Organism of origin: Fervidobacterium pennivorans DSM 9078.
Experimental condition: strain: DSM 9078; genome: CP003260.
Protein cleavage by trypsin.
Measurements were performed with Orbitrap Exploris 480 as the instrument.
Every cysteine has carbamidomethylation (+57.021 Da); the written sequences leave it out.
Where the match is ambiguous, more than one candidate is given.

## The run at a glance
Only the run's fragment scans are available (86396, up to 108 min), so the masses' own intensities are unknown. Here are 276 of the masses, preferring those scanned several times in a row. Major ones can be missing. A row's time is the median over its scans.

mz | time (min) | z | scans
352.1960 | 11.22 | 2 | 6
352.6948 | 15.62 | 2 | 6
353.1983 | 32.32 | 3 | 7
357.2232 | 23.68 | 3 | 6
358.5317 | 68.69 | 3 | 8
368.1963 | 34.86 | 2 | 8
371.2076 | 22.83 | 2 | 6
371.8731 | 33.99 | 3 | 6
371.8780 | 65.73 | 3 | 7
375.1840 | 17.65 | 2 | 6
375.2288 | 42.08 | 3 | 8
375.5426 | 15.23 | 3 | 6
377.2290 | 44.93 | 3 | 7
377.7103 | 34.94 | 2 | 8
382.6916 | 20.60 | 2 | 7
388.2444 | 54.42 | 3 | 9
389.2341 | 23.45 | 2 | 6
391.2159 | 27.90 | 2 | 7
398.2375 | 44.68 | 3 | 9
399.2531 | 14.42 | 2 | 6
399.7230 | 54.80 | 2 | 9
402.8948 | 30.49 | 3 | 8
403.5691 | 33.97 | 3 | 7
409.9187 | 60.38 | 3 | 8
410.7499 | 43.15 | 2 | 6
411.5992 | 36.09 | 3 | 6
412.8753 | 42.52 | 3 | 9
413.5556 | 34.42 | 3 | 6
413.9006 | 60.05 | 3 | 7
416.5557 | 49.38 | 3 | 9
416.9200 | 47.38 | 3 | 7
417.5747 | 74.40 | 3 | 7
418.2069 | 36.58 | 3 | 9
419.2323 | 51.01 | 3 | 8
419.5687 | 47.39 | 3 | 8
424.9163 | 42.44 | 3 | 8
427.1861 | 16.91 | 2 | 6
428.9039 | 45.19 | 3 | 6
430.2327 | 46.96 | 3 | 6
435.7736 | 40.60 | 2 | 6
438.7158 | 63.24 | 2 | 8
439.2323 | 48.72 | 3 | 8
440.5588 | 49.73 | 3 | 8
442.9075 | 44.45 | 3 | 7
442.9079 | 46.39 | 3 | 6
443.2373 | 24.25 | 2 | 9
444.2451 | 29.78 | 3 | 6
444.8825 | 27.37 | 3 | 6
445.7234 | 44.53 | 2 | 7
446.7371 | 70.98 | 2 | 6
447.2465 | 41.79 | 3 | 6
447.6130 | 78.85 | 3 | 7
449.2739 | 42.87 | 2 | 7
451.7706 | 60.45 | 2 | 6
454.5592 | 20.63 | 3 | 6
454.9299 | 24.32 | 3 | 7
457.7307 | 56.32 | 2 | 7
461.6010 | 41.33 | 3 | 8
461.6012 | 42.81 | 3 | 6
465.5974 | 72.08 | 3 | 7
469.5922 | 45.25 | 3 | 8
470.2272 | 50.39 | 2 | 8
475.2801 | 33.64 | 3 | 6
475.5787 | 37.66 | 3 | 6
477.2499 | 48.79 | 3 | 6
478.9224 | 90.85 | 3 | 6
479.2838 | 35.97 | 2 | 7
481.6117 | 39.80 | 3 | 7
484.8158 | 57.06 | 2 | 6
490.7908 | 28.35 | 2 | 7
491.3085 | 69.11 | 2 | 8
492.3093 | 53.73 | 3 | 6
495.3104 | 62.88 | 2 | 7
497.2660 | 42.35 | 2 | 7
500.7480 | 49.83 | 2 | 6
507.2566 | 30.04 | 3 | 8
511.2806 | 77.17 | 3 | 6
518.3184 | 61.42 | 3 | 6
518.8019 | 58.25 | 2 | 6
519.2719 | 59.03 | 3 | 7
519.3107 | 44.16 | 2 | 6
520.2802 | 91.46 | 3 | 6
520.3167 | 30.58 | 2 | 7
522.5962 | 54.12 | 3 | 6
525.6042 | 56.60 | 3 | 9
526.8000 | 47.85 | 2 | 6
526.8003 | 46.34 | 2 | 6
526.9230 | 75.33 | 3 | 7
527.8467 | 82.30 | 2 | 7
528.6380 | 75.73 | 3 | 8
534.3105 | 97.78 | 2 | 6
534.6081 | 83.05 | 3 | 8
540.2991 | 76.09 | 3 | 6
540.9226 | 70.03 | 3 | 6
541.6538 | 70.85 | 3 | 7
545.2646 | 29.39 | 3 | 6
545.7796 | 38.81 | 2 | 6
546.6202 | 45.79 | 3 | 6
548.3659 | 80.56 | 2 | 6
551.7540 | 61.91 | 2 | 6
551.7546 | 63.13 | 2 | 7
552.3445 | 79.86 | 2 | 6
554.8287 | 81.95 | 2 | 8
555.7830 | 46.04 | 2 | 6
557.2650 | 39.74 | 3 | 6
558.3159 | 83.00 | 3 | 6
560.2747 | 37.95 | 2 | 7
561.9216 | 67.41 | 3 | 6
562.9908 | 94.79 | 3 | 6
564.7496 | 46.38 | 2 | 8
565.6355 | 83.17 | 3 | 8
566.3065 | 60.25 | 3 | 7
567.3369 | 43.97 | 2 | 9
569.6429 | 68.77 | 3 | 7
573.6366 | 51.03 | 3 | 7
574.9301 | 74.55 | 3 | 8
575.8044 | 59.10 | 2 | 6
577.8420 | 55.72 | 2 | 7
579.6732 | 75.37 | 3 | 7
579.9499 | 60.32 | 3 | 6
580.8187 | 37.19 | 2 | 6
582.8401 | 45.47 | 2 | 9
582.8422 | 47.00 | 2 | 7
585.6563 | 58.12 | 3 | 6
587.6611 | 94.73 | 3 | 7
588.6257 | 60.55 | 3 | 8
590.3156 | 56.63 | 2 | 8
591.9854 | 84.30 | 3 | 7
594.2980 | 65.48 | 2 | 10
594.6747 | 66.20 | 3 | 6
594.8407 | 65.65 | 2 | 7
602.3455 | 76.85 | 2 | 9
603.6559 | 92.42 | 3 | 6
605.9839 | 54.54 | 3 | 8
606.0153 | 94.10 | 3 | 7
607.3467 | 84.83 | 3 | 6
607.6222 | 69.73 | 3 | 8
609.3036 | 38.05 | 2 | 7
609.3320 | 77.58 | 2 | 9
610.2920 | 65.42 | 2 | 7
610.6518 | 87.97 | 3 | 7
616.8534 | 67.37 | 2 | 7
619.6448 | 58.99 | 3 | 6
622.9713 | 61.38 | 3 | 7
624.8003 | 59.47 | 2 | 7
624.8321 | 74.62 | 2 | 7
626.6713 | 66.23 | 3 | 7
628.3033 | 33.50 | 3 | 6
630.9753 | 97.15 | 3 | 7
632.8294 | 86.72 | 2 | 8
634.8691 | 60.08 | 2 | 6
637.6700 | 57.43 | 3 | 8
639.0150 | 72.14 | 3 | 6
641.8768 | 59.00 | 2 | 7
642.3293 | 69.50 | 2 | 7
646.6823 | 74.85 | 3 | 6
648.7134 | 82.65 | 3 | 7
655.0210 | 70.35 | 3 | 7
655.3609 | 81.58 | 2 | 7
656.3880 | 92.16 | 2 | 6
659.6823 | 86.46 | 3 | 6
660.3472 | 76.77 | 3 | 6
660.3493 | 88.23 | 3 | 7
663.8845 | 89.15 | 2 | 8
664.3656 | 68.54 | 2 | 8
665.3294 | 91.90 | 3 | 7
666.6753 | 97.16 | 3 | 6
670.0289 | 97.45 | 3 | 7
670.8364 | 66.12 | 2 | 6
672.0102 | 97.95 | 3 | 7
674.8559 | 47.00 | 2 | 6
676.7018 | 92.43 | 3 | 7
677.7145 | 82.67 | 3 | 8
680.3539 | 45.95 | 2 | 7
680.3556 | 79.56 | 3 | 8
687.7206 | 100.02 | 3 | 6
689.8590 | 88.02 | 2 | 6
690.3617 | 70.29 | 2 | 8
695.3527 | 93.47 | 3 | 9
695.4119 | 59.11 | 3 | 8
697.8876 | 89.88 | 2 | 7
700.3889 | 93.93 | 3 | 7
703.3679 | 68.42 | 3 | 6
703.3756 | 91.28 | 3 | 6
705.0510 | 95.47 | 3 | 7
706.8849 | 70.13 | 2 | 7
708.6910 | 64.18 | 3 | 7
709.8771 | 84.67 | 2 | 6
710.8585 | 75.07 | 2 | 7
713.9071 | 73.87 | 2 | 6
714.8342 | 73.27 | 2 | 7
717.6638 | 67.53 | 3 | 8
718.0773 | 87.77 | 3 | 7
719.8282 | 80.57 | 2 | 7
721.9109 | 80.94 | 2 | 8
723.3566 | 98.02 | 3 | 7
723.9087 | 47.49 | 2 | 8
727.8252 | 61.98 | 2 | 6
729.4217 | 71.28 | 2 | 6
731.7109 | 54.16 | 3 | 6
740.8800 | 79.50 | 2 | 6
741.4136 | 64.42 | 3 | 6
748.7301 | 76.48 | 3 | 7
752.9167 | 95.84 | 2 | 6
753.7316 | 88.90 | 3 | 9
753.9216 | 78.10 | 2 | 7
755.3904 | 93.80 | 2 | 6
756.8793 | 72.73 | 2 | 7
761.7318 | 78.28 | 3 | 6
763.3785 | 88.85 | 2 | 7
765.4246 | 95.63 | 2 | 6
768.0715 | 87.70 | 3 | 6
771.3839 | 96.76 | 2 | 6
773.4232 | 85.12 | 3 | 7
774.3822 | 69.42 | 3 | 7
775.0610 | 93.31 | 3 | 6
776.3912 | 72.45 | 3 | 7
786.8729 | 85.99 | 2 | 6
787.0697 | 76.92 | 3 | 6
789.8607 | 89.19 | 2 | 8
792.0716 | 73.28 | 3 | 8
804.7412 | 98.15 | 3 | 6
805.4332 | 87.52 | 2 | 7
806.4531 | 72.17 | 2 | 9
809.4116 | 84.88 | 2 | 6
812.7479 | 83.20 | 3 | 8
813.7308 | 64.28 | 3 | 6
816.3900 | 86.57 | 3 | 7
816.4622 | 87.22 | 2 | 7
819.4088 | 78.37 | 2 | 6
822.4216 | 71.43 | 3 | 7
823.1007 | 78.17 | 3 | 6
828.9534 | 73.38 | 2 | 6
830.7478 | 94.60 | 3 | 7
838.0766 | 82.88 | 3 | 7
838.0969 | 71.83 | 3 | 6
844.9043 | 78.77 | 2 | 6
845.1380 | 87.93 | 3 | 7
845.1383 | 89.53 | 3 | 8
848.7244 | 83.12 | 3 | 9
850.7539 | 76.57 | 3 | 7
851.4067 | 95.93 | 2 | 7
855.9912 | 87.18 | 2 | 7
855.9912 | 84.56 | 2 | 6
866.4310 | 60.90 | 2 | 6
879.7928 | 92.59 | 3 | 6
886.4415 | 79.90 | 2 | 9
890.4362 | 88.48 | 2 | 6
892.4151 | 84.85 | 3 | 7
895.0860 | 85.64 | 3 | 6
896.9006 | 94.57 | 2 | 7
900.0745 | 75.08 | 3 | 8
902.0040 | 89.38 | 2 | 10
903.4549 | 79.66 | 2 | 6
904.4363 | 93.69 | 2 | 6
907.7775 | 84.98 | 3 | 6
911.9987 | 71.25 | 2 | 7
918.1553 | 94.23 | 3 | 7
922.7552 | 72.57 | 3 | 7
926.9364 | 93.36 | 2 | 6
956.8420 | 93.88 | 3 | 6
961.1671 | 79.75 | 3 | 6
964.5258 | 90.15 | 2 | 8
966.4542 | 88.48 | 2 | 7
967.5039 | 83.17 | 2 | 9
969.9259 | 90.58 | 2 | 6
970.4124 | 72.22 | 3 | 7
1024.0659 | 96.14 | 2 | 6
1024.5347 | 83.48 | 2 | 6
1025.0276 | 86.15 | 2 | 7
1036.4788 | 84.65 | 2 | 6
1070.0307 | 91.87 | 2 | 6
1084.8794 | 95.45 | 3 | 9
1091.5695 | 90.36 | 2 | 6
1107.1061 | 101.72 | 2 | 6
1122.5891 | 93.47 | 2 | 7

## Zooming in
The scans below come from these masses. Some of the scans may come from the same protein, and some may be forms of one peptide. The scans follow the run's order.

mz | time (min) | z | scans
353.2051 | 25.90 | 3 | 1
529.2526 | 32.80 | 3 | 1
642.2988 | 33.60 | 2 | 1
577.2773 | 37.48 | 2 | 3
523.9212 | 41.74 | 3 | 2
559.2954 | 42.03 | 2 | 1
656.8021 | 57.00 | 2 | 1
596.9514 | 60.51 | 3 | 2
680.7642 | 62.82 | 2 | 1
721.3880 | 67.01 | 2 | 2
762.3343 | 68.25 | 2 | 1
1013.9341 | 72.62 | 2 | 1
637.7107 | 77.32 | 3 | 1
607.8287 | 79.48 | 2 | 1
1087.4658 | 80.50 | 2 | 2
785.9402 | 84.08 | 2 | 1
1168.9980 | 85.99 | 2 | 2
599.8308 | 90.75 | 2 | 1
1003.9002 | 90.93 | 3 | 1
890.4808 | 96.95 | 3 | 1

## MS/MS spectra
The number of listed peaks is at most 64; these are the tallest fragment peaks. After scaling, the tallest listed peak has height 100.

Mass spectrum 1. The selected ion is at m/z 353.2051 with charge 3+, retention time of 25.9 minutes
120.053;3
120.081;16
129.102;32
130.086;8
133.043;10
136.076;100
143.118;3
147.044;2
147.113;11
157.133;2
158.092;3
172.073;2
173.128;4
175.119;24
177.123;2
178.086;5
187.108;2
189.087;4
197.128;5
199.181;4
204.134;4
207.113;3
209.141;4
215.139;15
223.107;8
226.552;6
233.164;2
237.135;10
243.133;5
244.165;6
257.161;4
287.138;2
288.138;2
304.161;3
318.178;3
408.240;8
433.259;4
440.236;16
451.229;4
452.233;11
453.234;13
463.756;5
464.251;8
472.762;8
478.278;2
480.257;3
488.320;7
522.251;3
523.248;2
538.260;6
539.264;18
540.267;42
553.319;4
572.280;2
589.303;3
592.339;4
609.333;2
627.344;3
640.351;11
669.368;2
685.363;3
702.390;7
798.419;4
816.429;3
Likeliest peptide: IELIRDNGK
How sure: firm, 99%
Peak annotations:
129.102	y(1)-H2O
215.139	a(2)
147.113	y(1)
408.240	y(7)(2+)
464.251	y(8)-NH3(2+)
130.086	y(1)-NH3
472.762	y(8)(2+)
702.390	y(6)
463.756	y(8)-H2O(2+)
243.133	b(2)
204.134	y(2)
318.178	y(3)
589.303	y(5)
685.363	y(6)-NH3
572.280	y(5)-NH3
187.108	y(2)-NH3

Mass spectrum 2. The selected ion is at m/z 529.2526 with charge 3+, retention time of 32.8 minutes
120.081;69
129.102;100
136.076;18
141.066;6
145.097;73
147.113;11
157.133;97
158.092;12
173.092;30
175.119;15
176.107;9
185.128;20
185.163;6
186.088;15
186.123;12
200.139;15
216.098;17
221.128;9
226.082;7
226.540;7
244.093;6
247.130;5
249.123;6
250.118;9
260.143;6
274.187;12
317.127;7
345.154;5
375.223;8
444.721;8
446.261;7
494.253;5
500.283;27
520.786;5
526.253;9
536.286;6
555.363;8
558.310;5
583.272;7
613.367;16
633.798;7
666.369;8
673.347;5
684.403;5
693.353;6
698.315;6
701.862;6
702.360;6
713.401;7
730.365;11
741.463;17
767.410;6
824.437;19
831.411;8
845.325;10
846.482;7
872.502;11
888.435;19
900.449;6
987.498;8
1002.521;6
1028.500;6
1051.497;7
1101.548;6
Likeliest peptide: TAFTNYGTGHIM[Oxidation]TR
How sure: firm, 99%
Peak annotations:
145.097	a(2)
120.081	immonium F
173.092	b(2)
888.435	y(8)
824.437	y(8)-CH4SO
136.076	immonium Y
216.098	internal-GTG
175.119	y(1)
158.092	y(1)-NH3
730.365	y(6)
526.253	y(9)(2+)
987.498	y(9)-CH4SO
666.369	y(6)-CH4SO
444.721	y(8)(2+)
831.411	y(7)
633.798	y(11)(2+)
583.272	y(10)(2+)
1051.497	y(9)
767.410	y(7)-CH4SO
1101.548	y(10)-CH4SO
536.286	y(4)
698.315	b(6)
673.347	y(5)
494.253	y(9)-CH4SO(2+)

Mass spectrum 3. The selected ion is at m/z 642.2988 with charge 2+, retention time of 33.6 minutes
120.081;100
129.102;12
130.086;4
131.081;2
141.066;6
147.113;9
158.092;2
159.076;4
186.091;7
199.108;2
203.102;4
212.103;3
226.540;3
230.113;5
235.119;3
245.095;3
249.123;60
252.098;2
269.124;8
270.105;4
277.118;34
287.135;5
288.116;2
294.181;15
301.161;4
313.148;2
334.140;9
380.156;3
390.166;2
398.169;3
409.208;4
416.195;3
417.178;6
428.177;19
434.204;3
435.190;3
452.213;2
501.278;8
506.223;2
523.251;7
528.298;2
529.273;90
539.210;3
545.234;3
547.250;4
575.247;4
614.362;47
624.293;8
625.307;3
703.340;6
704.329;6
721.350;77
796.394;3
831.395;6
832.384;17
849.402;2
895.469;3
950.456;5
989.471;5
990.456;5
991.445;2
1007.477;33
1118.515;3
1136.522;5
Likeliest peptide: FEGTQPTNDFK
How sure: firm, 99%
Peak annotations:
120.081	immonium F
721.350	y(6)
249.123	a(2)
277.118	b(2)
1007.477	y(9)
428.177	internal-PTND
832.384	y(7)-NH3
294.181	y(2)
129.102	y(1)-H2O
147.113	y(1)
334.140	b(3)
269.124	internal-GTQ-H2O
624.293	y(5)
523.251	y(4)
417.178	b(4)-H2O
704.329	y(6)-NH3
831.395	y(7)-H2O
703.340	y(6)-H2O
141.066	internal-GT-H2O
990.456	y(9)-NH3
989.471	y(9)-H2O
1136.522	y(10)
287.135	internal-GTQ
230.113	internal-TQ
950.456	y(8)
159.076	internal-GT
409.208	y(3)
130.086	y(1)-NH3
575.247	internal-PTNDF
435.190	b(4)
1118.515	y(10)-H2O
545.234	b(5)-H2O
212.103	internal-TQ-H2O
313.148	internal-PTN
506.223	y(4)-NH3
199.108	internal-PT
849.402	y(7)
288.116	internal-EGT
131.081	internal-GT-CO

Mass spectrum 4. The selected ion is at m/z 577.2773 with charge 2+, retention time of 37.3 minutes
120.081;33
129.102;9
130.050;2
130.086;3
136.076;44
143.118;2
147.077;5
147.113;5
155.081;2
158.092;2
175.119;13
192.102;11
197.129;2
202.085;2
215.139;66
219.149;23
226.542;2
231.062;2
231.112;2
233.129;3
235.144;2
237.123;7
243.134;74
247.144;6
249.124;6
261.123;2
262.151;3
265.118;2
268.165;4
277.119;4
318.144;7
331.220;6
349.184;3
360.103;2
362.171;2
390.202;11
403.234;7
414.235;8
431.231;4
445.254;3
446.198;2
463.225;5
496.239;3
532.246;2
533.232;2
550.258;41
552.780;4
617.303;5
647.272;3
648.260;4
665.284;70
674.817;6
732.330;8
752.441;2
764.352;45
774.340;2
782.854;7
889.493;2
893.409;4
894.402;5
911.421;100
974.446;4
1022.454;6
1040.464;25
Likeliest peptide: IEFVDSNSSR
How sure: firm, 99%
Peak annotations:
911.421	y(8)
243.134	b(2)
665.284	y(6)
215.139	a(2)
764.352	y(7)
550.258	y(5)
120.081	immonium F
1040.464	y(9)
219.149	internal-FV-CO
175.119	y(1)
390.202	b(3)
247.144	internal-FV
1022.454	y(9)-H2O
249.124	internal-EF-CO
463.225	y(4)
894.402	y(8)-NH3
648.260	y(6)-NH3
277.119	internal-EF
893.409	y(8)-H2O
647.272	y(6)-H2O
349.184	y(3)
262.151	y(2)
533.232	y(5)-NH3
362.171	internal-FVD
158.092	y(1)-NH3
446.198	y(4)-NH3
532.246	y(5)-H2O

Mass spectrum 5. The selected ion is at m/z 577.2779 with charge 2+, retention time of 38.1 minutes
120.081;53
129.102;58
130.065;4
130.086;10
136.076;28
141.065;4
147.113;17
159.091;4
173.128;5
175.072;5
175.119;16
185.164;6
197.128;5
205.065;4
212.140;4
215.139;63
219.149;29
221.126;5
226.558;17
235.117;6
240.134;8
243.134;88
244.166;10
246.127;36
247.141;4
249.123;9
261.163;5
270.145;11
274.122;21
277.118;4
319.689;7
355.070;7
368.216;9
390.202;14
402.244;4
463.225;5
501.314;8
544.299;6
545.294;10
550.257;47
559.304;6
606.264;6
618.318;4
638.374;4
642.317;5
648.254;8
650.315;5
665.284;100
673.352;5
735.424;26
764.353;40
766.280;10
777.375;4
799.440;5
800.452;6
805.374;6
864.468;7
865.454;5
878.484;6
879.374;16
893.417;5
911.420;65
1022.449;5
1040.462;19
Same precursor as scan 4. Recurring here: scan 4's b(3), y(1), y(4), y(5), y(6), y(7), y(8) and y(9).
Likeliest peptide: IEFVDSNSSR
How sure: firm, 99%
Peak annotations:
665.284	y(6)
243.134	b(2)
911.420	y(8)
215.139	a(2)
120.081	immonium F
550.257	y(5)
764.353	y(7)
1040.462	y(9)
175.119	y(1)
390.202	b(3)
249.123	internal-EF-CO
648.254	y(6)-NH3
805.374	b(7)
463.225	y(4)
175.072	internal-SS
1022.449	y(9)-H2O
893.417	y(8)-H2O
277.118	internal-EF
777.375	a(7)

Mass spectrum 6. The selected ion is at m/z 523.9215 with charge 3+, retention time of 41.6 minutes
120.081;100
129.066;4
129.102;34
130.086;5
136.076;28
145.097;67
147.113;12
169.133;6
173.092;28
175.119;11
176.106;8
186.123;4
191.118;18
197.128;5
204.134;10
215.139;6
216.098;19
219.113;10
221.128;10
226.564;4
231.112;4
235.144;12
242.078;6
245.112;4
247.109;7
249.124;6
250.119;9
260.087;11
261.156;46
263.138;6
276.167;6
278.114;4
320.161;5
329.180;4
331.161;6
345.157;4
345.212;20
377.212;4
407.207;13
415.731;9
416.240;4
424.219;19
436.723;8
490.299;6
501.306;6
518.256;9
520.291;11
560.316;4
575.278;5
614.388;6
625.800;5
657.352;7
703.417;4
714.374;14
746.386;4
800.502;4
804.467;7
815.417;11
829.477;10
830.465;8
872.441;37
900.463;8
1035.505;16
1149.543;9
Against scan 2, the neutral mass is about 15.99 Da lighter. Shared peaks include scan 2's b(2) and y(1). Moved by the same mass: scan 2's y(4) to 520.291, y(5) to 657.352, y(6) to 714.374, y(7) to 815.417, y(8) to 872.441.
Likeliest peptide: TAFTNYGTGHIMTR
How sure: firm, 99%
Peak annotations:
120.081	immonium F
145.097	a(2)
872.441	y(8)
136.076	immonium Y
173.092	b(2)
216.098	internal-TN
1035.505	y(9)
714.374	y(6)
407.207	y(3)
520.291	y(4)
815.417	y(7)
175.119	y(1)
221.128	internal-FT-CO
518.256	y(9)(2+)
250.119	internal-NY-CO
1149.543	y(10)
436.723	y(8)(2+)
657.352	y(5)
276.167	y(2)
249.124	internal-FT
575.278	y(10)(2+)
625.800	y(11)(2+)
320.161	b(3)
278.114	internal-NY
329.180	y(5)(2+)
231.112	internal-FT-H2O
Probably co-isolated: FASQLGVPTK, 2+, precursor 524.30. Ions: y(1) 147.113, b(2) 219.113, y(3) 345.212, y(5) 501.306, y(6) 614.388, y(8) 829.477

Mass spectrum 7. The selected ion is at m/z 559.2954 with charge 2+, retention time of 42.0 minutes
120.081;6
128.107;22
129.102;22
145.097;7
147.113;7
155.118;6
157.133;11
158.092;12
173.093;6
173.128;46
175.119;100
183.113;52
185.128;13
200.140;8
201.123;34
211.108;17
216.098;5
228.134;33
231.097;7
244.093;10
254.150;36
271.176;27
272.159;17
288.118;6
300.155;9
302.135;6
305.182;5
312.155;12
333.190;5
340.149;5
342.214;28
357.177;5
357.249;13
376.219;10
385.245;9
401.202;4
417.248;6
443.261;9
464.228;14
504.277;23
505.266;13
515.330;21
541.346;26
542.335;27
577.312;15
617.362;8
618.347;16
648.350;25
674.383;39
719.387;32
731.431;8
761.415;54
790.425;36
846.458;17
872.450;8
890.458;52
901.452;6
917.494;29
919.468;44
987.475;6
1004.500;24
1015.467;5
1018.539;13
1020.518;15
Likeliest peptide: LNESGLSLER
How sure: firm, 99%
Peak annotations:
175.119	y(1)
761.415	y(7)
890.458	y(8)
674.383	y(6)
228.134	b(2)
1004.500	y(9)
504.277	y(4)
211.108	b(2)-NH3
158.092	y(1)-NH3
617.362	y(5)
200.140	a(2)
872.450	y(8)-H2O
987.475	y(9)-NH3
417.248	y(3)
357.177	b(3)
340.149	b(3)-NH3
Probably co-isolated: VTADIIEAGTK, 2+, precursor 559.31. Ions: y(1) 147.113, b(2) 201.123, b(3) 272.159, y(3) 305.182, y(4) 376.219, y(6) 618.347, y(7) 731.431, y(8) 846.458, y(9) 917.494, y(10) 1018.539

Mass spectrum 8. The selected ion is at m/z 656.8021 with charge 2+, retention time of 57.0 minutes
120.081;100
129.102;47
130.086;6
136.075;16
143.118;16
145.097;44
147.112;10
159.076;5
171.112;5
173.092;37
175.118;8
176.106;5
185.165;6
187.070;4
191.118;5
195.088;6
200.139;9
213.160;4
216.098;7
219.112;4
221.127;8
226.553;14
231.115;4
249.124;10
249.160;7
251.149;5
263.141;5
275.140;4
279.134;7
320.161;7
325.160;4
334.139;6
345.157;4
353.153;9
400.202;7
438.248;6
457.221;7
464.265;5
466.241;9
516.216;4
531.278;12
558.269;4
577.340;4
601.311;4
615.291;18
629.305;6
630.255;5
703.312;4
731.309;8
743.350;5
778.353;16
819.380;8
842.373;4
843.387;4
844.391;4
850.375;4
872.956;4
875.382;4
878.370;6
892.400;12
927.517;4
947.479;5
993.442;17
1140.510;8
Compared with scan 6, this peptide measures about 257.15 Da lighter. Recurring here: that scan's b(2) and b(3). Shifted by that mass: that scan's y(4) to 263.141 (y(2) here), y(5) to 400.202 (y(3) here), y(6) to 457.221 (y(4) here), y(7) to 558.269 (y(5) here), y(8) to 615.291 (y(6) here).
Likeliest peptide: TAFTNYGTGHIM
How sure: firm, 99%
Peak annotations:
120.081	immonium F
145.097	a(2)
173.092	b(2)
615.291	y(6)
993.442	y(9)
136.075	immonium Y
778.353	y(7)
892.400	y(8)
249.124	internal-FT
353.153	internal-GTGH
1140.510	y(10)
221.127	internal-FT-CO
457.221	y(4)
320.161	b(3)
400.202	y(3)
216.098	internal-TN
195.088	internal-GH
159.076	internal-GT
251.149	internal-HI
191.118	internal-AF-CO
263.141	y(2)
219.112	internal-AF
558.269	y(5)

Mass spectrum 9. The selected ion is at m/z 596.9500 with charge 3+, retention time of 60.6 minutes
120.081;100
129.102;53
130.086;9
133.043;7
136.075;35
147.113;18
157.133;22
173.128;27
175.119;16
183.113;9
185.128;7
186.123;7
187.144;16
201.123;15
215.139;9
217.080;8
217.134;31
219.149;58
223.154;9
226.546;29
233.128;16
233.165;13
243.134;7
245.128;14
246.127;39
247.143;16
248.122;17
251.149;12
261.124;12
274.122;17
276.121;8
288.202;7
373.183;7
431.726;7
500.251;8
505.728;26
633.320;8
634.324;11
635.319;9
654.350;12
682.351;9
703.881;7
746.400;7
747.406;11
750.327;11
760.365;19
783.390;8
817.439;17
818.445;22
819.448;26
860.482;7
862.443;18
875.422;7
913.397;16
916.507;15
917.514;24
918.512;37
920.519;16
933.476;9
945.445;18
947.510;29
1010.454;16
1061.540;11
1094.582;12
Likeliest peptide: not identified

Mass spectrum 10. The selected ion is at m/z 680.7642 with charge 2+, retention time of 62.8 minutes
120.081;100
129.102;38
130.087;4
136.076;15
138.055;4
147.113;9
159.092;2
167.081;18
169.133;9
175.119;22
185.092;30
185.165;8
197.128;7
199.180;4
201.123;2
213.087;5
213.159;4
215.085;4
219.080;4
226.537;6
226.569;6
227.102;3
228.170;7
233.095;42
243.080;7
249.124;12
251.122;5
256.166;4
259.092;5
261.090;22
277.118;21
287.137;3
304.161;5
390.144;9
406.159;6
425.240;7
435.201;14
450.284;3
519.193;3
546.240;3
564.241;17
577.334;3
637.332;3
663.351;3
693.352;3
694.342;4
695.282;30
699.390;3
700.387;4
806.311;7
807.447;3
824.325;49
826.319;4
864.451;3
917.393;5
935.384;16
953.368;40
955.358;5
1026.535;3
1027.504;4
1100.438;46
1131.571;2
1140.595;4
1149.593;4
Likeliest peptide: EMFEEMEMER
How sure: firm, 99%
Peak annotations:
120.081	immonium F
824.325	y(6)
1100.438	y(8)
233.095	a(2)
953.368	y(7)
695.282	y(5)
175.119	y(1)
261.090	b(2)
277.118	internal-FE
564.241	y(4)
435.201	y(3)
249.124	internal-FE-CO
390.144	b(3)-H2O
243.080	b(2)-H2O
806.311	y(6)-H2O
406.159	internal-FEE
259.092	internal-EE
304.161	y(2)
287.137	y(2)-NH3
519.193	b(4)-H2O

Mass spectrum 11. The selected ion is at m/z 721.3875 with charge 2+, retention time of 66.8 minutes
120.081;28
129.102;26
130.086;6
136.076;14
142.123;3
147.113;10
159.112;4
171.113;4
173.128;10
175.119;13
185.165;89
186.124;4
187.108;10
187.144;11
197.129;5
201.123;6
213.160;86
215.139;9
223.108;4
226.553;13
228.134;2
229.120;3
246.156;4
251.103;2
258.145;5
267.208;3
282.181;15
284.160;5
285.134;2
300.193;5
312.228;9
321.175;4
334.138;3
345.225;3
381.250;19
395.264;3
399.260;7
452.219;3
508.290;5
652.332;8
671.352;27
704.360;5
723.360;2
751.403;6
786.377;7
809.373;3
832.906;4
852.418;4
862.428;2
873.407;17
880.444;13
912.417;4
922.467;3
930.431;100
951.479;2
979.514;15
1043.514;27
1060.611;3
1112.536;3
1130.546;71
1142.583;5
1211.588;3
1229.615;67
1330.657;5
Likeliest peptide: VIVSIGSDYYVAR
How sure: firm, 99%
Peak annotations:
930.431	y(8)
185.165	a(2)
213.160	b(2)
1130.546	y(10)
1229.615	y(11)
671.352	y(5)
1043.514	y(9)
381.250	b(4)-H2O
873.407	y(7)
282.181	internal-IVS-H2O
136.076	immonium Y
175.119	y(1)
173.128	internal-SI-CO
187.108	internal-VS
312.228	b(3)
786.377	y(6)
399.260	b(4)
201.123	internal-SI
300.193	internal-IVS
258.145	internal-SIG
508.290	y(4)
246.156	y(2)
159.112	internal-VS-CO
171.113	internal-IG
912.417	y(8)-H2O
345.225	y(3)
1112.536	y(10)-H2O
Probably co-isolated: ITSYVEVSLMSSK, 2+, precursor 722.37. Ions: y(1) 147.113, b(2) 215.139, y(3) 321.175, y(4) 452.219, y(6) 652.332, y(7) 751.403, y(8) 880.444, y(9) 979.514, y(10) 1142.583, y(12) 1330.657

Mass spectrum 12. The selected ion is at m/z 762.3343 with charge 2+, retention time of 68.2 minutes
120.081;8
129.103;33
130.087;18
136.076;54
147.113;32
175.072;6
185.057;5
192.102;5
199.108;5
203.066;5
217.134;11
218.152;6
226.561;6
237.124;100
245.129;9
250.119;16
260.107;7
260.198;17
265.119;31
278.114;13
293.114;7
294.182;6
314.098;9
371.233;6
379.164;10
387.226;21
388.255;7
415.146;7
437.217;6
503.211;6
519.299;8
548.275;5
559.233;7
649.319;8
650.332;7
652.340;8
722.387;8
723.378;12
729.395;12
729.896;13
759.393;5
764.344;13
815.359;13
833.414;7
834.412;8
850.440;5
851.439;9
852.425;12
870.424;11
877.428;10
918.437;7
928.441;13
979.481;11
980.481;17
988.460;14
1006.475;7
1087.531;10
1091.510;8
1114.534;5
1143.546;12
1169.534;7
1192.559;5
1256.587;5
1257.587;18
Likeliest peptide: DSETYINEDYFK
How sure: good, 90%
Peak annotations:
136.076	immonium Y
129.103	y(1)-H2O
147.113	y(1)
130.087	y(1)-NH3
815.359	y(6)
928.441	y(7)
314.098	b(3)-H2O
120.081	immonium F
1091.510	y(8)
415.146	b(4)-H2O
294.182	y(2)
175.072	a(2)
1192.559	y(9)
203.066	b(2)
185.057	b(2)-H2O

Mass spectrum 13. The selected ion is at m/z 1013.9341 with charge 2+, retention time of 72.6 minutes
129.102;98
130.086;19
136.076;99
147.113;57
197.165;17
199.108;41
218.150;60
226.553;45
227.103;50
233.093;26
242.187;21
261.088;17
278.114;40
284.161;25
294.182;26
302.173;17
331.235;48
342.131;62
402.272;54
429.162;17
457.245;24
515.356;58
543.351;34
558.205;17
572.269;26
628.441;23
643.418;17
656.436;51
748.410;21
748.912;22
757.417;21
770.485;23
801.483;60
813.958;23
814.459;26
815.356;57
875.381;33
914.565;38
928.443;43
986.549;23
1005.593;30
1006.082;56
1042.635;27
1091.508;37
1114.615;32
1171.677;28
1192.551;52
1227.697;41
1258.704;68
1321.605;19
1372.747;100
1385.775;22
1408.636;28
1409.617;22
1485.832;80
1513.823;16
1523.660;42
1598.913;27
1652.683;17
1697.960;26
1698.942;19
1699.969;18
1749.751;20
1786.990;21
Compared with scan 12, this peptide measures about 503.20 Da heavier. Recurring here: scan 12's y(1), y(2), y(6), y(7), y(8) and y(9).
Likeliest peptide: YNPEDSETYINEDYFK
How sure: firm, 99%
Peak annotations:
136.076	immonium Y
129.102	y(1)-H2O
342.131	internal-PED
147.113	y(1)
815.356	y(6)
1192.551	y(9)
928.443	y(7)
1523.660	y(12)
278.114	b(2)
1091.508	y(8)
875.381	y(14)(2+)
1408.636	y(11)
294.182	y(2)
572.269	y(4)
457.245	y(3)
1749.751	y(14)
1321.605	y(10)
130.086	y(1)-NH3
429.162	internal-PEDS
261.088	b(2)-NH3
558.205	internal-PEDSE
1652.683	y(13)

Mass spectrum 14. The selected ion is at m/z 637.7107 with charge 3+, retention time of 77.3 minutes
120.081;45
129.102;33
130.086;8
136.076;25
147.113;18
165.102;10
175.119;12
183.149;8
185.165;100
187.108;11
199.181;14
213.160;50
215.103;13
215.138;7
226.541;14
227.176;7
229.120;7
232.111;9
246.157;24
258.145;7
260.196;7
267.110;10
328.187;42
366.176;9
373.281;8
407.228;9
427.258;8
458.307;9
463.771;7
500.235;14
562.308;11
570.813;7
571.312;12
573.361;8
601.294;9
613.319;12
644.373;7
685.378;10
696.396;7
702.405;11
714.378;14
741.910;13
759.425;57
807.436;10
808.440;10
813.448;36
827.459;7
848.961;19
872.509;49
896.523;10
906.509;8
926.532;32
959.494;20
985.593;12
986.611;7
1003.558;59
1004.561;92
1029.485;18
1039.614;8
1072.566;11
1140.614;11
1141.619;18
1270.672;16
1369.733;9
Likeliest peptide: VLKSEAGQLILGEAELIK
How sure: firm, 99%
Peak annotations:
185.165	a(2)
759.425	y(7)
213.160	b(2)
872.509	y(8)
813.448	b(8)
129.102	y(1)-H2O
926.532	b(9)
147.113	y(1)
985.593	y(9)
702.405	y(6)
407.228	b(8)(2+)
1039.614	b(10)
130.086	y(1)-NH3
373.281	y(3)
573.361	y(5)
696.396	b(14)-H2O(2+)
260.196	y(2)
463.771	b(9)(2+)
Probably co-isolated: VLDVIVEHPVYGEIIGR, 3+, precursor 636.69. Ions: y(1) 175.119, b(3) 328.187, b(4) 427.258, y(4) 458.307, y(6) 644.373, y(7) 807.436, y(8) 906.509, y(9) 1003.558, y(10) 1140.614

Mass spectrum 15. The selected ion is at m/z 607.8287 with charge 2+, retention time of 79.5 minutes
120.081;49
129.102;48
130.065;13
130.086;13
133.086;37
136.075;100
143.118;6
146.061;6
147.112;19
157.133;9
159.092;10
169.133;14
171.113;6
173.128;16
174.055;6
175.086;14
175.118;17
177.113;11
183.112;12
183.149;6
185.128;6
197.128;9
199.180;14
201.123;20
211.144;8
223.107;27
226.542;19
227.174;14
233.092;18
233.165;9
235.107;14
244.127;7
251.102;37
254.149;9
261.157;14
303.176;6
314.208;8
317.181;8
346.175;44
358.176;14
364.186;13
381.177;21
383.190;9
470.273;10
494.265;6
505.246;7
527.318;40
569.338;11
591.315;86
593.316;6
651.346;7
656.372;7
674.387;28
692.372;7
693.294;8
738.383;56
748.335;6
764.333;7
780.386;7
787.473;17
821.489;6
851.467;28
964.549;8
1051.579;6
Likeliest peptide: YSILFPIM[Oxidation]SK
How sure: firm, 99%
Peak annotations:
136.075	immonium Y
591.315	y(5)
738.383	y(6)
120.081	immonium F
129.102	y(1)-H2O
346.175	b(3)-H2O
527.318	y(5)-CH4SO
251.102	b(2)
674.387	y(6)-CH4SO
851.467	y(7)
223.107	a(2)
381.177	y(3)
201.123	internal-SI
147.112	y(1)
233.092	b(2)-H2O
787.473	y(7)-CH4SO
173.128	internal-SI-CO
358.176	internal-PIM[Oxidation]
261.157	internal-LF
199.180	internal-IL-CO
227.174	internal-IL
130.086	y(1)-NH3
364.186	b(3)
183.112	internal-SI-H2O
233.165	internal-LF-CO
317.181	y(3)-CH4SO
211.144	internal-PI
964.549	y(8)
314.208	internal-SIL
505.246	internal-FPIM[Oxidation]
1051.579	y(9)
183.149	internal-PI-CO
494.265	y(4)

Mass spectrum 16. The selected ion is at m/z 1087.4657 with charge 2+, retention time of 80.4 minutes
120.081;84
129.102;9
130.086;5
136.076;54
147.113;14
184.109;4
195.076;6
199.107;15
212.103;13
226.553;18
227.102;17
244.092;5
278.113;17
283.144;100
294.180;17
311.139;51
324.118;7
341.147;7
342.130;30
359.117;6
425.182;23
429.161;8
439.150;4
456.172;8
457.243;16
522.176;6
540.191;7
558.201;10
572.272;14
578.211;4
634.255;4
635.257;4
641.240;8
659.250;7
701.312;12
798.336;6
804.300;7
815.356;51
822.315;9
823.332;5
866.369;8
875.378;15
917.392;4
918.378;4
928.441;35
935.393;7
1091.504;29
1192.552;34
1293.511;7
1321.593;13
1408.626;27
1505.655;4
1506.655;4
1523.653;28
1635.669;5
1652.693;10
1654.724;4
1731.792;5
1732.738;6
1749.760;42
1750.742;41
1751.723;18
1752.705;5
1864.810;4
Relative to scan 13, the neutral mass is about 147.06 Da heavier. Recurring here: that scan's y(8), y(9), y(10), y(11), y(12), y(13), y(14) and y(14)(2+). Shifted by that mass: scan 13's b(2) to 425.182 (b(3) here).
Likeliest peptide: FYNPEDSETYINEDYFK
How sure: firm, 99%
Peak annotations:
283.144	a(2)
120.081	immonium F
136.076	immonium Y
311.139	b(2)
815.356	y(6)
1749.760	y(14)
928.441	y(7)
1192.552	y(9)
342.130	internal-PED
1091.504	y(8)
1523.653	y(12)
1408.626	y(11)
425.182	b(3)
278.113	internal-YN
294.180	y(2)
227.102	internal-PE
457.243	y(3)
875.378	y(14)(2+)
199.107	internal-PE-CO
147.113	y(1)
572.272	y(4)
212.103	internal-NP
1321.593	y(10)
701.312	y(5)
558.201	internal-PEDSE
1652.693	y(13)
129.102	y(1)-H2O
456.172	internal-NPED
866.369	y(14)-H2O(2+)
429.161	internal-PEDS
659.250	internal-PEDSET
324.118	internal-PED-H2O
341.147	internal-NPE
798.336	y(6)-NH3
359.117	internal-NED
244.092	internal-NE
130.086	y(1)-NH3
1635.669	y(13)-NH3
1506.655	y(12)-H2O M+1
184.109	internal-NP-CO
1505.655	y(12)-H2O
634.255	b(5)-NH3

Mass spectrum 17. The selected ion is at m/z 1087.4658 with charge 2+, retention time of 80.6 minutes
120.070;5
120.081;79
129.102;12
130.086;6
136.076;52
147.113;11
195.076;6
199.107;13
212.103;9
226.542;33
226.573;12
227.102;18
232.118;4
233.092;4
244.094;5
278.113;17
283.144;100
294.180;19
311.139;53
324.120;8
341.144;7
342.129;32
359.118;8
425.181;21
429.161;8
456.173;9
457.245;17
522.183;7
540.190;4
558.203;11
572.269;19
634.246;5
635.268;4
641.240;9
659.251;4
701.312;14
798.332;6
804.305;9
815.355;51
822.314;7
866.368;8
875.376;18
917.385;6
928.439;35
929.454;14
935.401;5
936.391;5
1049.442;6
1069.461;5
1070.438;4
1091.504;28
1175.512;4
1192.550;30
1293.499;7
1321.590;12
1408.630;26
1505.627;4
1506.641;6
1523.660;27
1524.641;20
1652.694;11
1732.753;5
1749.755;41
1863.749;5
Same precursor as scan 16 and at about the same time. Recurring here: scan 16's y(8), y(9), y(10), y(11), y(12), y(13), y(14) and y(14)(2+).
Likeliest peptide: FYNPEDSETYINEDYFK
How sure: firm, 99%
Peak annotations:
283.144	a(2)
120.081	immonium F
311.139	b(2)
136.076	immonium Y
815.355	y(6)
1749.755	y(14)
928.439	y(7)
342.129	internal-PED
1192.550	y(9)
1091.504	y(8)
1523.660	y(12)
1408.630	y(11)
425.181	b(3)
572.269	y(4)
294.180	y(2)
227.102	internal-PE
875.376	y(14)(2+)
278.113	internal-YN
457.245	y(3)
701.312	y(5)
199.107	internal-PE-CO
129.102	y(1)-H2O
1321.590	y(10)
147.113	y(1)
558.203	internal-PEDSE
1652.694	y(13)
212.103	internal-NP
456.173	internal-NPED
359.118	internal-NED
429.161	internal-PEDS
324.120	internal-PED-H2O
866.368	y(14)-H2O(2+)
522.183	internal-NEDY
341.144	internal-NPE
798.332	y(6)-NH3
130.086	y(1)-NH3
634.246	b(5)-NH3
244.094	internal-NE
659.251	internal-PEDSET

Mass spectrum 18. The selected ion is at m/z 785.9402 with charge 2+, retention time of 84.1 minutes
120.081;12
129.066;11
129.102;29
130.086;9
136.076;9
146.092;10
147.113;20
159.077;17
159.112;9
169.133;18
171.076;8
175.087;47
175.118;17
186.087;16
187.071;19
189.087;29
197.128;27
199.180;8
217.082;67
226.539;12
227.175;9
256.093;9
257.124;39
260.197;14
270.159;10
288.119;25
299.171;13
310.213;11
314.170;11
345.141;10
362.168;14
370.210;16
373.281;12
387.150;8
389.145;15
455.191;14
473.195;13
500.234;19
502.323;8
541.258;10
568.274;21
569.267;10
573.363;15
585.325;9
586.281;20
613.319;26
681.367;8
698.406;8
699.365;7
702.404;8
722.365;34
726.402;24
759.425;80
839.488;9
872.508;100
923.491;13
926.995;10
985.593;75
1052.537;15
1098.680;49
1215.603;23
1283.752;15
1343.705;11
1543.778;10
Against scan 14, this peptide measures about 340.24 Da lighter. Recurring here: scan 14's y(1), y(2), y(3), y(5), y(6), y(7), y(8) and y(9). Moved by the same mass: scan 14's b(8) to 473.195 (b(5) here), b(9) to 586.281 (b(6) here), b(10) to 699.365 (b(7) here).
Likeliest peptide: SEAGQLILGEAELIK
How sure: firm, 99%
Peak annotations:
872.508	y(8)
759.425	y(7)
985.593	y(9)
217.082	b(2)
1098.680	y(10)
257.124	internal-AGQ
189.087	a(2)
129.102	y(1)-H2O
288.119	b(3)
568.274	b(6)-H2O
147.113	y(1)
586.281	b(6)
187.071	internal-GE
159.077	internal-GE-CO
186.087	internal-GQ
370.210	internal-AGQL
1283.752	y(12)
573.363	y(5)
455.191	b(5)-H2O
260.197	y(2)
473.195	b(5)
299.171	internal-GQL
373.281	y(3)
314.170	internal-AEL
129.066	internal-AG
345.141	b(4)
130.086	y(1)-NH3
227.175	internal-LI
502.323	y(4)
702.404	y(6)
387.150	internal-GEAE
199.180	internal-LI-CO
699.365	b(7)

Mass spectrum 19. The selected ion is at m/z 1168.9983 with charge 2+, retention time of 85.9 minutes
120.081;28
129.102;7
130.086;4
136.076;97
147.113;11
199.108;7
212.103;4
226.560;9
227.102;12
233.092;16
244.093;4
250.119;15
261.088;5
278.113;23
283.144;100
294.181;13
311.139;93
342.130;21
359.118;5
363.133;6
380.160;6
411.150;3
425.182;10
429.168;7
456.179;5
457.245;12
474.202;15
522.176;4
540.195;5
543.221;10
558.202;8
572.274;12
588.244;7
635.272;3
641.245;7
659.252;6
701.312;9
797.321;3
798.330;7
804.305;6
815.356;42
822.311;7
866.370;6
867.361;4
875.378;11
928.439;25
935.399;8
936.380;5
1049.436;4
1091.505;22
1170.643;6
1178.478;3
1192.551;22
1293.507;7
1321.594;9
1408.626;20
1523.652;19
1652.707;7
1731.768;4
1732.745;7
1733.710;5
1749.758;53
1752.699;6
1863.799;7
Relative to scan 17, this peptide measures about 163.07 Da heavier. The peaks in common include scan 17's y(8), y(9), y(10), y(11), y(12), y(13), y(14) and y(14)(2+). Moved by the same mass: that scan's b(2) to 474.202 (b(3) here), b(3) to 588.244 (b(4) here).
Likeliest peptide: YFYNPEDSETYINEDYFK
How sure: firm, 99%
Peak annotations:
283.144	a(2)
136.076	immonium Y
311.139	b(2)
1749.758	y(14)
815.356	y(6)
120.081	immonium F
928.439	y(7)
278.113	internal-YN
1091.505	y(8)
1192.551	y(9)
342.130	internal-PED
1408.626	y(11)
1523.652	y(12)
474.202	b(3)
250.119	internal-YN-CO
294.181	y(2)
227.102	internal-PE
572.274	y(4)
457.245	y(3)
147.113	y(1)
875.378	y(14)(2+)
425.182	internal-FYN
1321.594	y(10)
701.312	y(5)
558.202	internal-PEDSE
1652.707	y(13)
588.244	b(4)
129.102	y(1)-H2O
199.108	internal-PE-CO
1863.799	y(15)
798.330	y(6)-NH3
659.252	internal-PEDSET
866.370	y(14)-H2O(2+)
359.118	internal-NED
130.086	y(1)-NH3
244.093	internal-NE
212.103	internal-NP
797.321	b(6)-NH3

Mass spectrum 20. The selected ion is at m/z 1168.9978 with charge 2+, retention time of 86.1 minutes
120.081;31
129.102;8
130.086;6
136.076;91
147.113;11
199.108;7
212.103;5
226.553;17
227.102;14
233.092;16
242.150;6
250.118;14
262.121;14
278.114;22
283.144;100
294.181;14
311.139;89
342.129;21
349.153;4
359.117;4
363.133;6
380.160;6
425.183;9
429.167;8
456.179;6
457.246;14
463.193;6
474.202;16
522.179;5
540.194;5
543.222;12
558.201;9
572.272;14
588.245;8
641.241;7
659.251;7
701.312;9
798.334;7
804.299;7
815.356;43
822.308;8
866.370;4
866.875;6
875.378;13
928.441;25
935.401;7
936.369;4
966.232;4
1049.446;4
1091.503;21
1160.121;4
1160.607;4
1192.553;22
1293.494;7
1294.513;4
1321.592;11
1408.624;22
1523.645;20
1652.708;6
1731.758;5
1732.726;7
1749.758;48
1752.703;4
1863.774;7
The same precursor as scan 19 and at about the same time. Recurring here: scan 19's y(9), y(10), y(11), y(12), y(13), y(14), y(14)(2+) and y(15).
Likeliest peptide: YFYNPEDSETYINEDYFK
How sure: firm, 99%
Peak annotations:
283.144	a(2)
136.076	immonium Y
311.139	b(2)
1749.758	y(14)
815.356	y(6)
120.081	immonium F
928.441	y(7)
1192.553	y(9)
278.114	internal-YN
1408.624	y(11)
1091.503	y(8)
342.129	internal-PED
1523.645	y(12)
474.202	b(3)
294.181	y(2)
457.246	y(3)
227.102	internal-PE
572.272	y(4)
250.118	internal-YN-CO
875.378	y(14)(2+)
147.113	y(1)
1321.592	y(10)
558.201	internal-PEDSE
701.312	y(5)
425.183	internal-FYN
129.102	y(1)-H2O
588.245	b(4)
199.108	internal-PE-CO
659.251	internal-PEDSET
1732.726	y(14)-NH3
1863.774	y(15)
798.334	y(6)-NH3
1652.708	y(13)
866.875	y(14)-H2O(2+) M+1
130.086	y(1)-NH3
522.179	internal-NEDY
212.103	internal-NP
359.117	internal-NED
866.370	y(14)-H2O(2+)

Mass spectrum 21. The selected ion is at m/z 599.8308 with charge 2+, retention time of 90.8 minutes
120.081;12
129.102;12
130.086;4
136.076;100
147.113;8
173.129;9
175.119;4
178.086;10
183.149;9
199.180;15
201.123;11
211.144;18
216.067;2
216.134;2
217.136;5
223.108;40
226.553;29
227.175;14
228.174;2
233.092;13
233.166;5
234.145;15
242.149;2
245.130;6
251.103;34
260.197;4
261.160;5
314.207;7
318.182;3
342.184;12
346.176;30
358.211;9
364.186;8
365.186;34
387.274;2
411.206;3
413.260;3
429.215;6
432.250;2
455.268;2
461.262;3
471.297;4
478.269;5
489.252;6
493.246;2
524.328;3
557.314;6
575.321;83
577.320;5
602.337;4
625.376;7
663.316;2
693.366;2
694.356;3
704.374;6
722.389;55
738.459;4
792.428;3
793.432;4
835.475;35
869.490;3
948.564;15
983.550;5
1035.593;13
Relative to scan 15, the neutral mass is about 16.00 Da lighter. The peaks in common include that scan's b(2), b(3) and y(1). Shifted by that mass: scan 15's y(3) to 365.186, y(4) to 478.269, y(5) to 575.321, y(6) to 722.389, y(7) to 835.475.
Likeliest peptide: YSILFPIMSK
How sure: firm, 99%
Peak annotations:
136.076	immonium Y
575.321	y(5)
722.389	y(6)
223.108	a(2)
835.475	y(7)
365.186	y(3)
251.103	b(2)
346.176	b(3)-H2O
211.144	internal-PI
234.145	y(2)
199.180	internal-IL-CO
948.564	y(8)
227.175	internal-IL
1035.593	y(9)
233.092	b(2)-H2O
120.081	immonium F
342.184	internal-PIM
129.102	y(1)-H2O
201.123	internal-SI
183.149	internal-PI-CO
173.129	internal-SI-CO
358.211	internal-LFP
147.113	y(1)
364.186	b(3)
314.207	internal-SIL
245.130	internal-FP
489.252	internal-FPIM
429.215	internal-PIMS
704.374	y(6)-H2O
557.314	y(5)-H2O
478.269	y(4)
261.160	internal-LF
233.166	internal-LF-CO
217.136	internal-FP-CO
130.086	y(1)-NH3
471.297	internal-ILFP
216.134	y(2)-H2O
Probably co-isolated: KDSEMLLNMLTHLVR, 3+, precursor 600.66. Ions: y(1) 175.119, y(3) 387.274, y(4) 524.328, y(5) 625.376, y(6) 738.459, y(8) 983.550

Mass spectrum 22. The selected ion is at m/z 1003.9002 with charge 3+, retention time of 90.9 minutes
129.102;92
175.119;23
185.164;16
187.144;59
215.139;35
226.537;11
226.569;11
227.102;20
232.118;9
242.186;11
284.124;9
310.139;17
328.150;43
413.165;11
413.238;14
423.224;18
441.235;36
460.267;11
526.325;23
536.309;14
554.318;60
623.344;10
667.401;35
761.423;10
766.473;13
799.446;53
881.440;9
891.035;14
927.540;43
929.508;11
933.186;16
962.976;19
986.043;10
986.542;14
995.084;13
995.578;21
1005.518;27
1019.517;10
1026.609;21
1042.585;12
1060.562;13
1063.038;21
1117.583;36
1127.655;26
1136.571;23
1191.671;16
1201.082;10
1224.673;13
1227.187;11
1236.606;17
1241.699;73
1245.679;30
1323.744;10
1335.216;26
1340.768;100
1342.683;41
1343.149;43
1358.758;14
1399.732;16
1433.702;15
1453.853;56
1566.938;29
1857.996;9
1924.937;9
Compared with scan 14, the neutral mass is about 1098.57 Da heavier. Shifted by that mass: that scan's y(1) to 1245.679 (y(11) here), y(2) to 1358.758 (y(12) here), y(7) to 1857.996 (y(17) here).
Likeliest peptide: VLKSEAGQLILGEAELIKLNESGLSLER
How sure: good, 90%
Peak annotations:
1340.768	y(12)-H2O
1453.853	y(13)-H2O
1117.583	y(10)
1245.679	y(11)
1335.216	y(25)(2+)
175.119	y(1)
995.578	b(19)-NH3(2+) M+1
933.186	y(26)(3+)
1191.671	y(22)(2+)
185.164	a(2)
413.238	internal-ILGE
986.542	y(18)(2+) M+1
1358.758	y(12)
995.084	b(19)-NH3(2+)
1042.585	y(19)(2+)
1227.187	y(23)(2+)
929.508	y(17)(2+)
986.043	y(18)(2+)
761.423	y(7)
623.344	y(11)(2+)
1857.996	y(17)

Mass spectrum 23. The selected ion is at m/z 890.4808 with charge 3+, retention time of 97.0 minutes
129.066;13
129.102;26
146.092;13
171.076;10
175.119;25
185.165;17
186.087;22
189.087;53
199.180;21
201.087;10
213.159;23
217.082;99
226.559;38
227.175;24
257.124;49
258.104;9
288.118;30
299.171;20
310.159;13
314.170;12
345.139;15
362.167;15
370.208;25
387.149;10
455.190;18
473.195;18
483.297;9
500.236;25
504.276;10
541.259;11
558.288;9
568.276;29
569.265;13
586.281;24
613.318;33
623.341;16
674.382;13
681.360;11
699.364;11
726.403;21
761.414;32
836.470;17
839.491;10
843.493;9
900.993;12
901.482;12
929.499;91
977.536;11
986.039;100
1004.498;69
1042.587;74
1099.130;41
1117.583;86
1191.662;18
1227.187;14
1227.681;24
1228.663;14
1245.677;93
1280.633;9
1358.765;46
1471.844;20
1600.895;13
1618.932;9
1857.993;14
Relative to scan 22, this peptide measures about 340.26 Da lighter. Recurring here: that scan's y(11)(2+), y(12), y(17), y(17)(2+), y(18)(2+), y(19)(2+), y(22)(2+) and y(23)(2+).
Likeliest peptide: SEAGQLILGEAELIKLNESGLSLER
How sure: firm, 99%
Peak annotations:
986.039	y(18)(2+)
217.082	b(2)
1245.677	y(11)
929.499	y(17)(2+)
1117.583	y(10)
1042.587	y(19)(2+)
1004.498	y(9)
189.087	a(2)
257.124	internal-AGQ
1358.765	y(12)
1099.130	y(20)(2+)
761.414	y(7)
288.118	b(3)
568.276	b(6)-H2O
175.119	y(1)
370.208	internal-AGQL
227.175	internal-LI
586.281	b(6)
1227.681	y(11)-H2O
186.087	internal-GQ
199.180	internal-LI-CO
1471.844	y(13)
299.171	internal-GQL
455.190	b(5)-H2O
473.195	b(5)
1191.662	y(22)(2+)
836.470	y(15)(2+)
623.341	y(11)(2+)
345.139	b(4)
1228.663	y(11)-NH3
1857.993	y(17)
1227.187	y(23)(2+)
129.066	internal-AG
1600.895	y(14)
674.382	y(6)
314.170	internal-AEL
900.993	y(16)(2+)
699.364	b(7)
977.536	y(18)-NH3(2+)
681.360	b(7)-H2O
201.087	internal-EA
504.276	y(4)
387.149	internal-GEAE
558.288	a(6)

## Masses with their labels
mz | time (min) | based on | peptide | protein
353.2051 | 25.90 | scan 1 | IELIRDNGK | Maltose/maltodextrin transport system permease protein (H9UC50)
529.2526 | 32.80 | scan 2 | TAFTNYGTGHIM[Oxidation]TR | Maltose/maltodextrin transport system permease protein (H9UC50)
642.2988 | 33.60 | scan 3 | FEGTQPTNDFK | Maltose/maltodextrin transport system permease protein (H9UC50)
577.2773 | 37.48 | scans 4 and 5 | IEFVDSNSSR | Maltose/maltodextrin transport system permease protein (H9UC50)
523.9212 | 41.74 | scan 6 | TAFTNYGTGHIMTR | Maltose/maltodextrin transport system permease protein (H9UC50)
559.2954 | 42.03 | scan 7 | LNESGLSLER | Maltose/maltodextrin transport system permease protein (H9UC50)
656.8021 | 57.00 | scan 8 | TAFTNYGTGHIM | Maltose/maltodextrin transport system permease protein (H9UC50)
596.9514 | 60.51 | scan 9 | not assigned | -
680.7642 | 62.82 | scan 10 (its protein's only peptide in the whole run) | EMFEEMEMER | K+dependent Na+ exchanger related-protein (H9UA70) (rests on one peptide)
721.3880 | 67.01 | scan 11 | VIVSIGSDYYVAR | Maltose/maltodextrin transport system permease protein (H9UC50)
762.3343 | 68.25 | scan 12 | DSETYINEDYFK | Maltose/maltodextrin transport system permease protein (H9UC50)
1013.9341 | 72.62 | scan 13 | YNPEDSETYINEDYFK | Maltose/maltodextrin transport system permease protein (H9UC50)
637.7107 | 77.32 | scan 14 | VLKSEAGQLILGEAELIK | Maltose/maltodextrin transport system permease protein (H9UC50)
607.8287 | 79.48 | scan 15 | YSILFPIM[Oxidation]SK | Maltose/maltodextrin transport system permease protein (H9UC50)
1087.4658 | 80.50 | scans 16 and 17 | FYNPEDSETYINEDYFK | Maltose/maltodextrin transport system permease protein (H9UC50)
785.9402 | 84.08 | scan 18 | SEAGQLILGEAELIK | Maltose/maltodextrin transport system permease protein (H9UC50)
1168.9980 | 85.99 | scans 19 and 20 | YFYNPEDSETYINEDYFK | Maltose/maltodextrin transport system permease protein (H9UC50)
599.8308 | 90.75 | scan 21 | YSILFPIMSK | Maltose/maltodextrin transport system permease protein (H9UC50)
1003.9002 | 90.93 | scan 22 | VLKSEAGQLILGEAELIKLNESGLSLER | Maltose/maltodextrin transport system permease protein (H9UC50)
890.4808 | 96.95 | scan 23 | SEAGQLILGEAELIKLNESGLSLER | Maltose/maltodextrin transport system permease protein (H9UC50)

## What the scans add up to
- Scans 1, 2, 3, 4, 5, 6, 7, 8, 11, 12, 13, 14, 15, 16, 17, 18, 19, 20, 21, 22 and 23: 16 peptides of Maltose/maltodextrin transport system permease protein (Ferpe_0983, H9UC50). These scans cover residues 81-94, 125-148, 152-179, 184-192 and 196-233 of its 568 residues.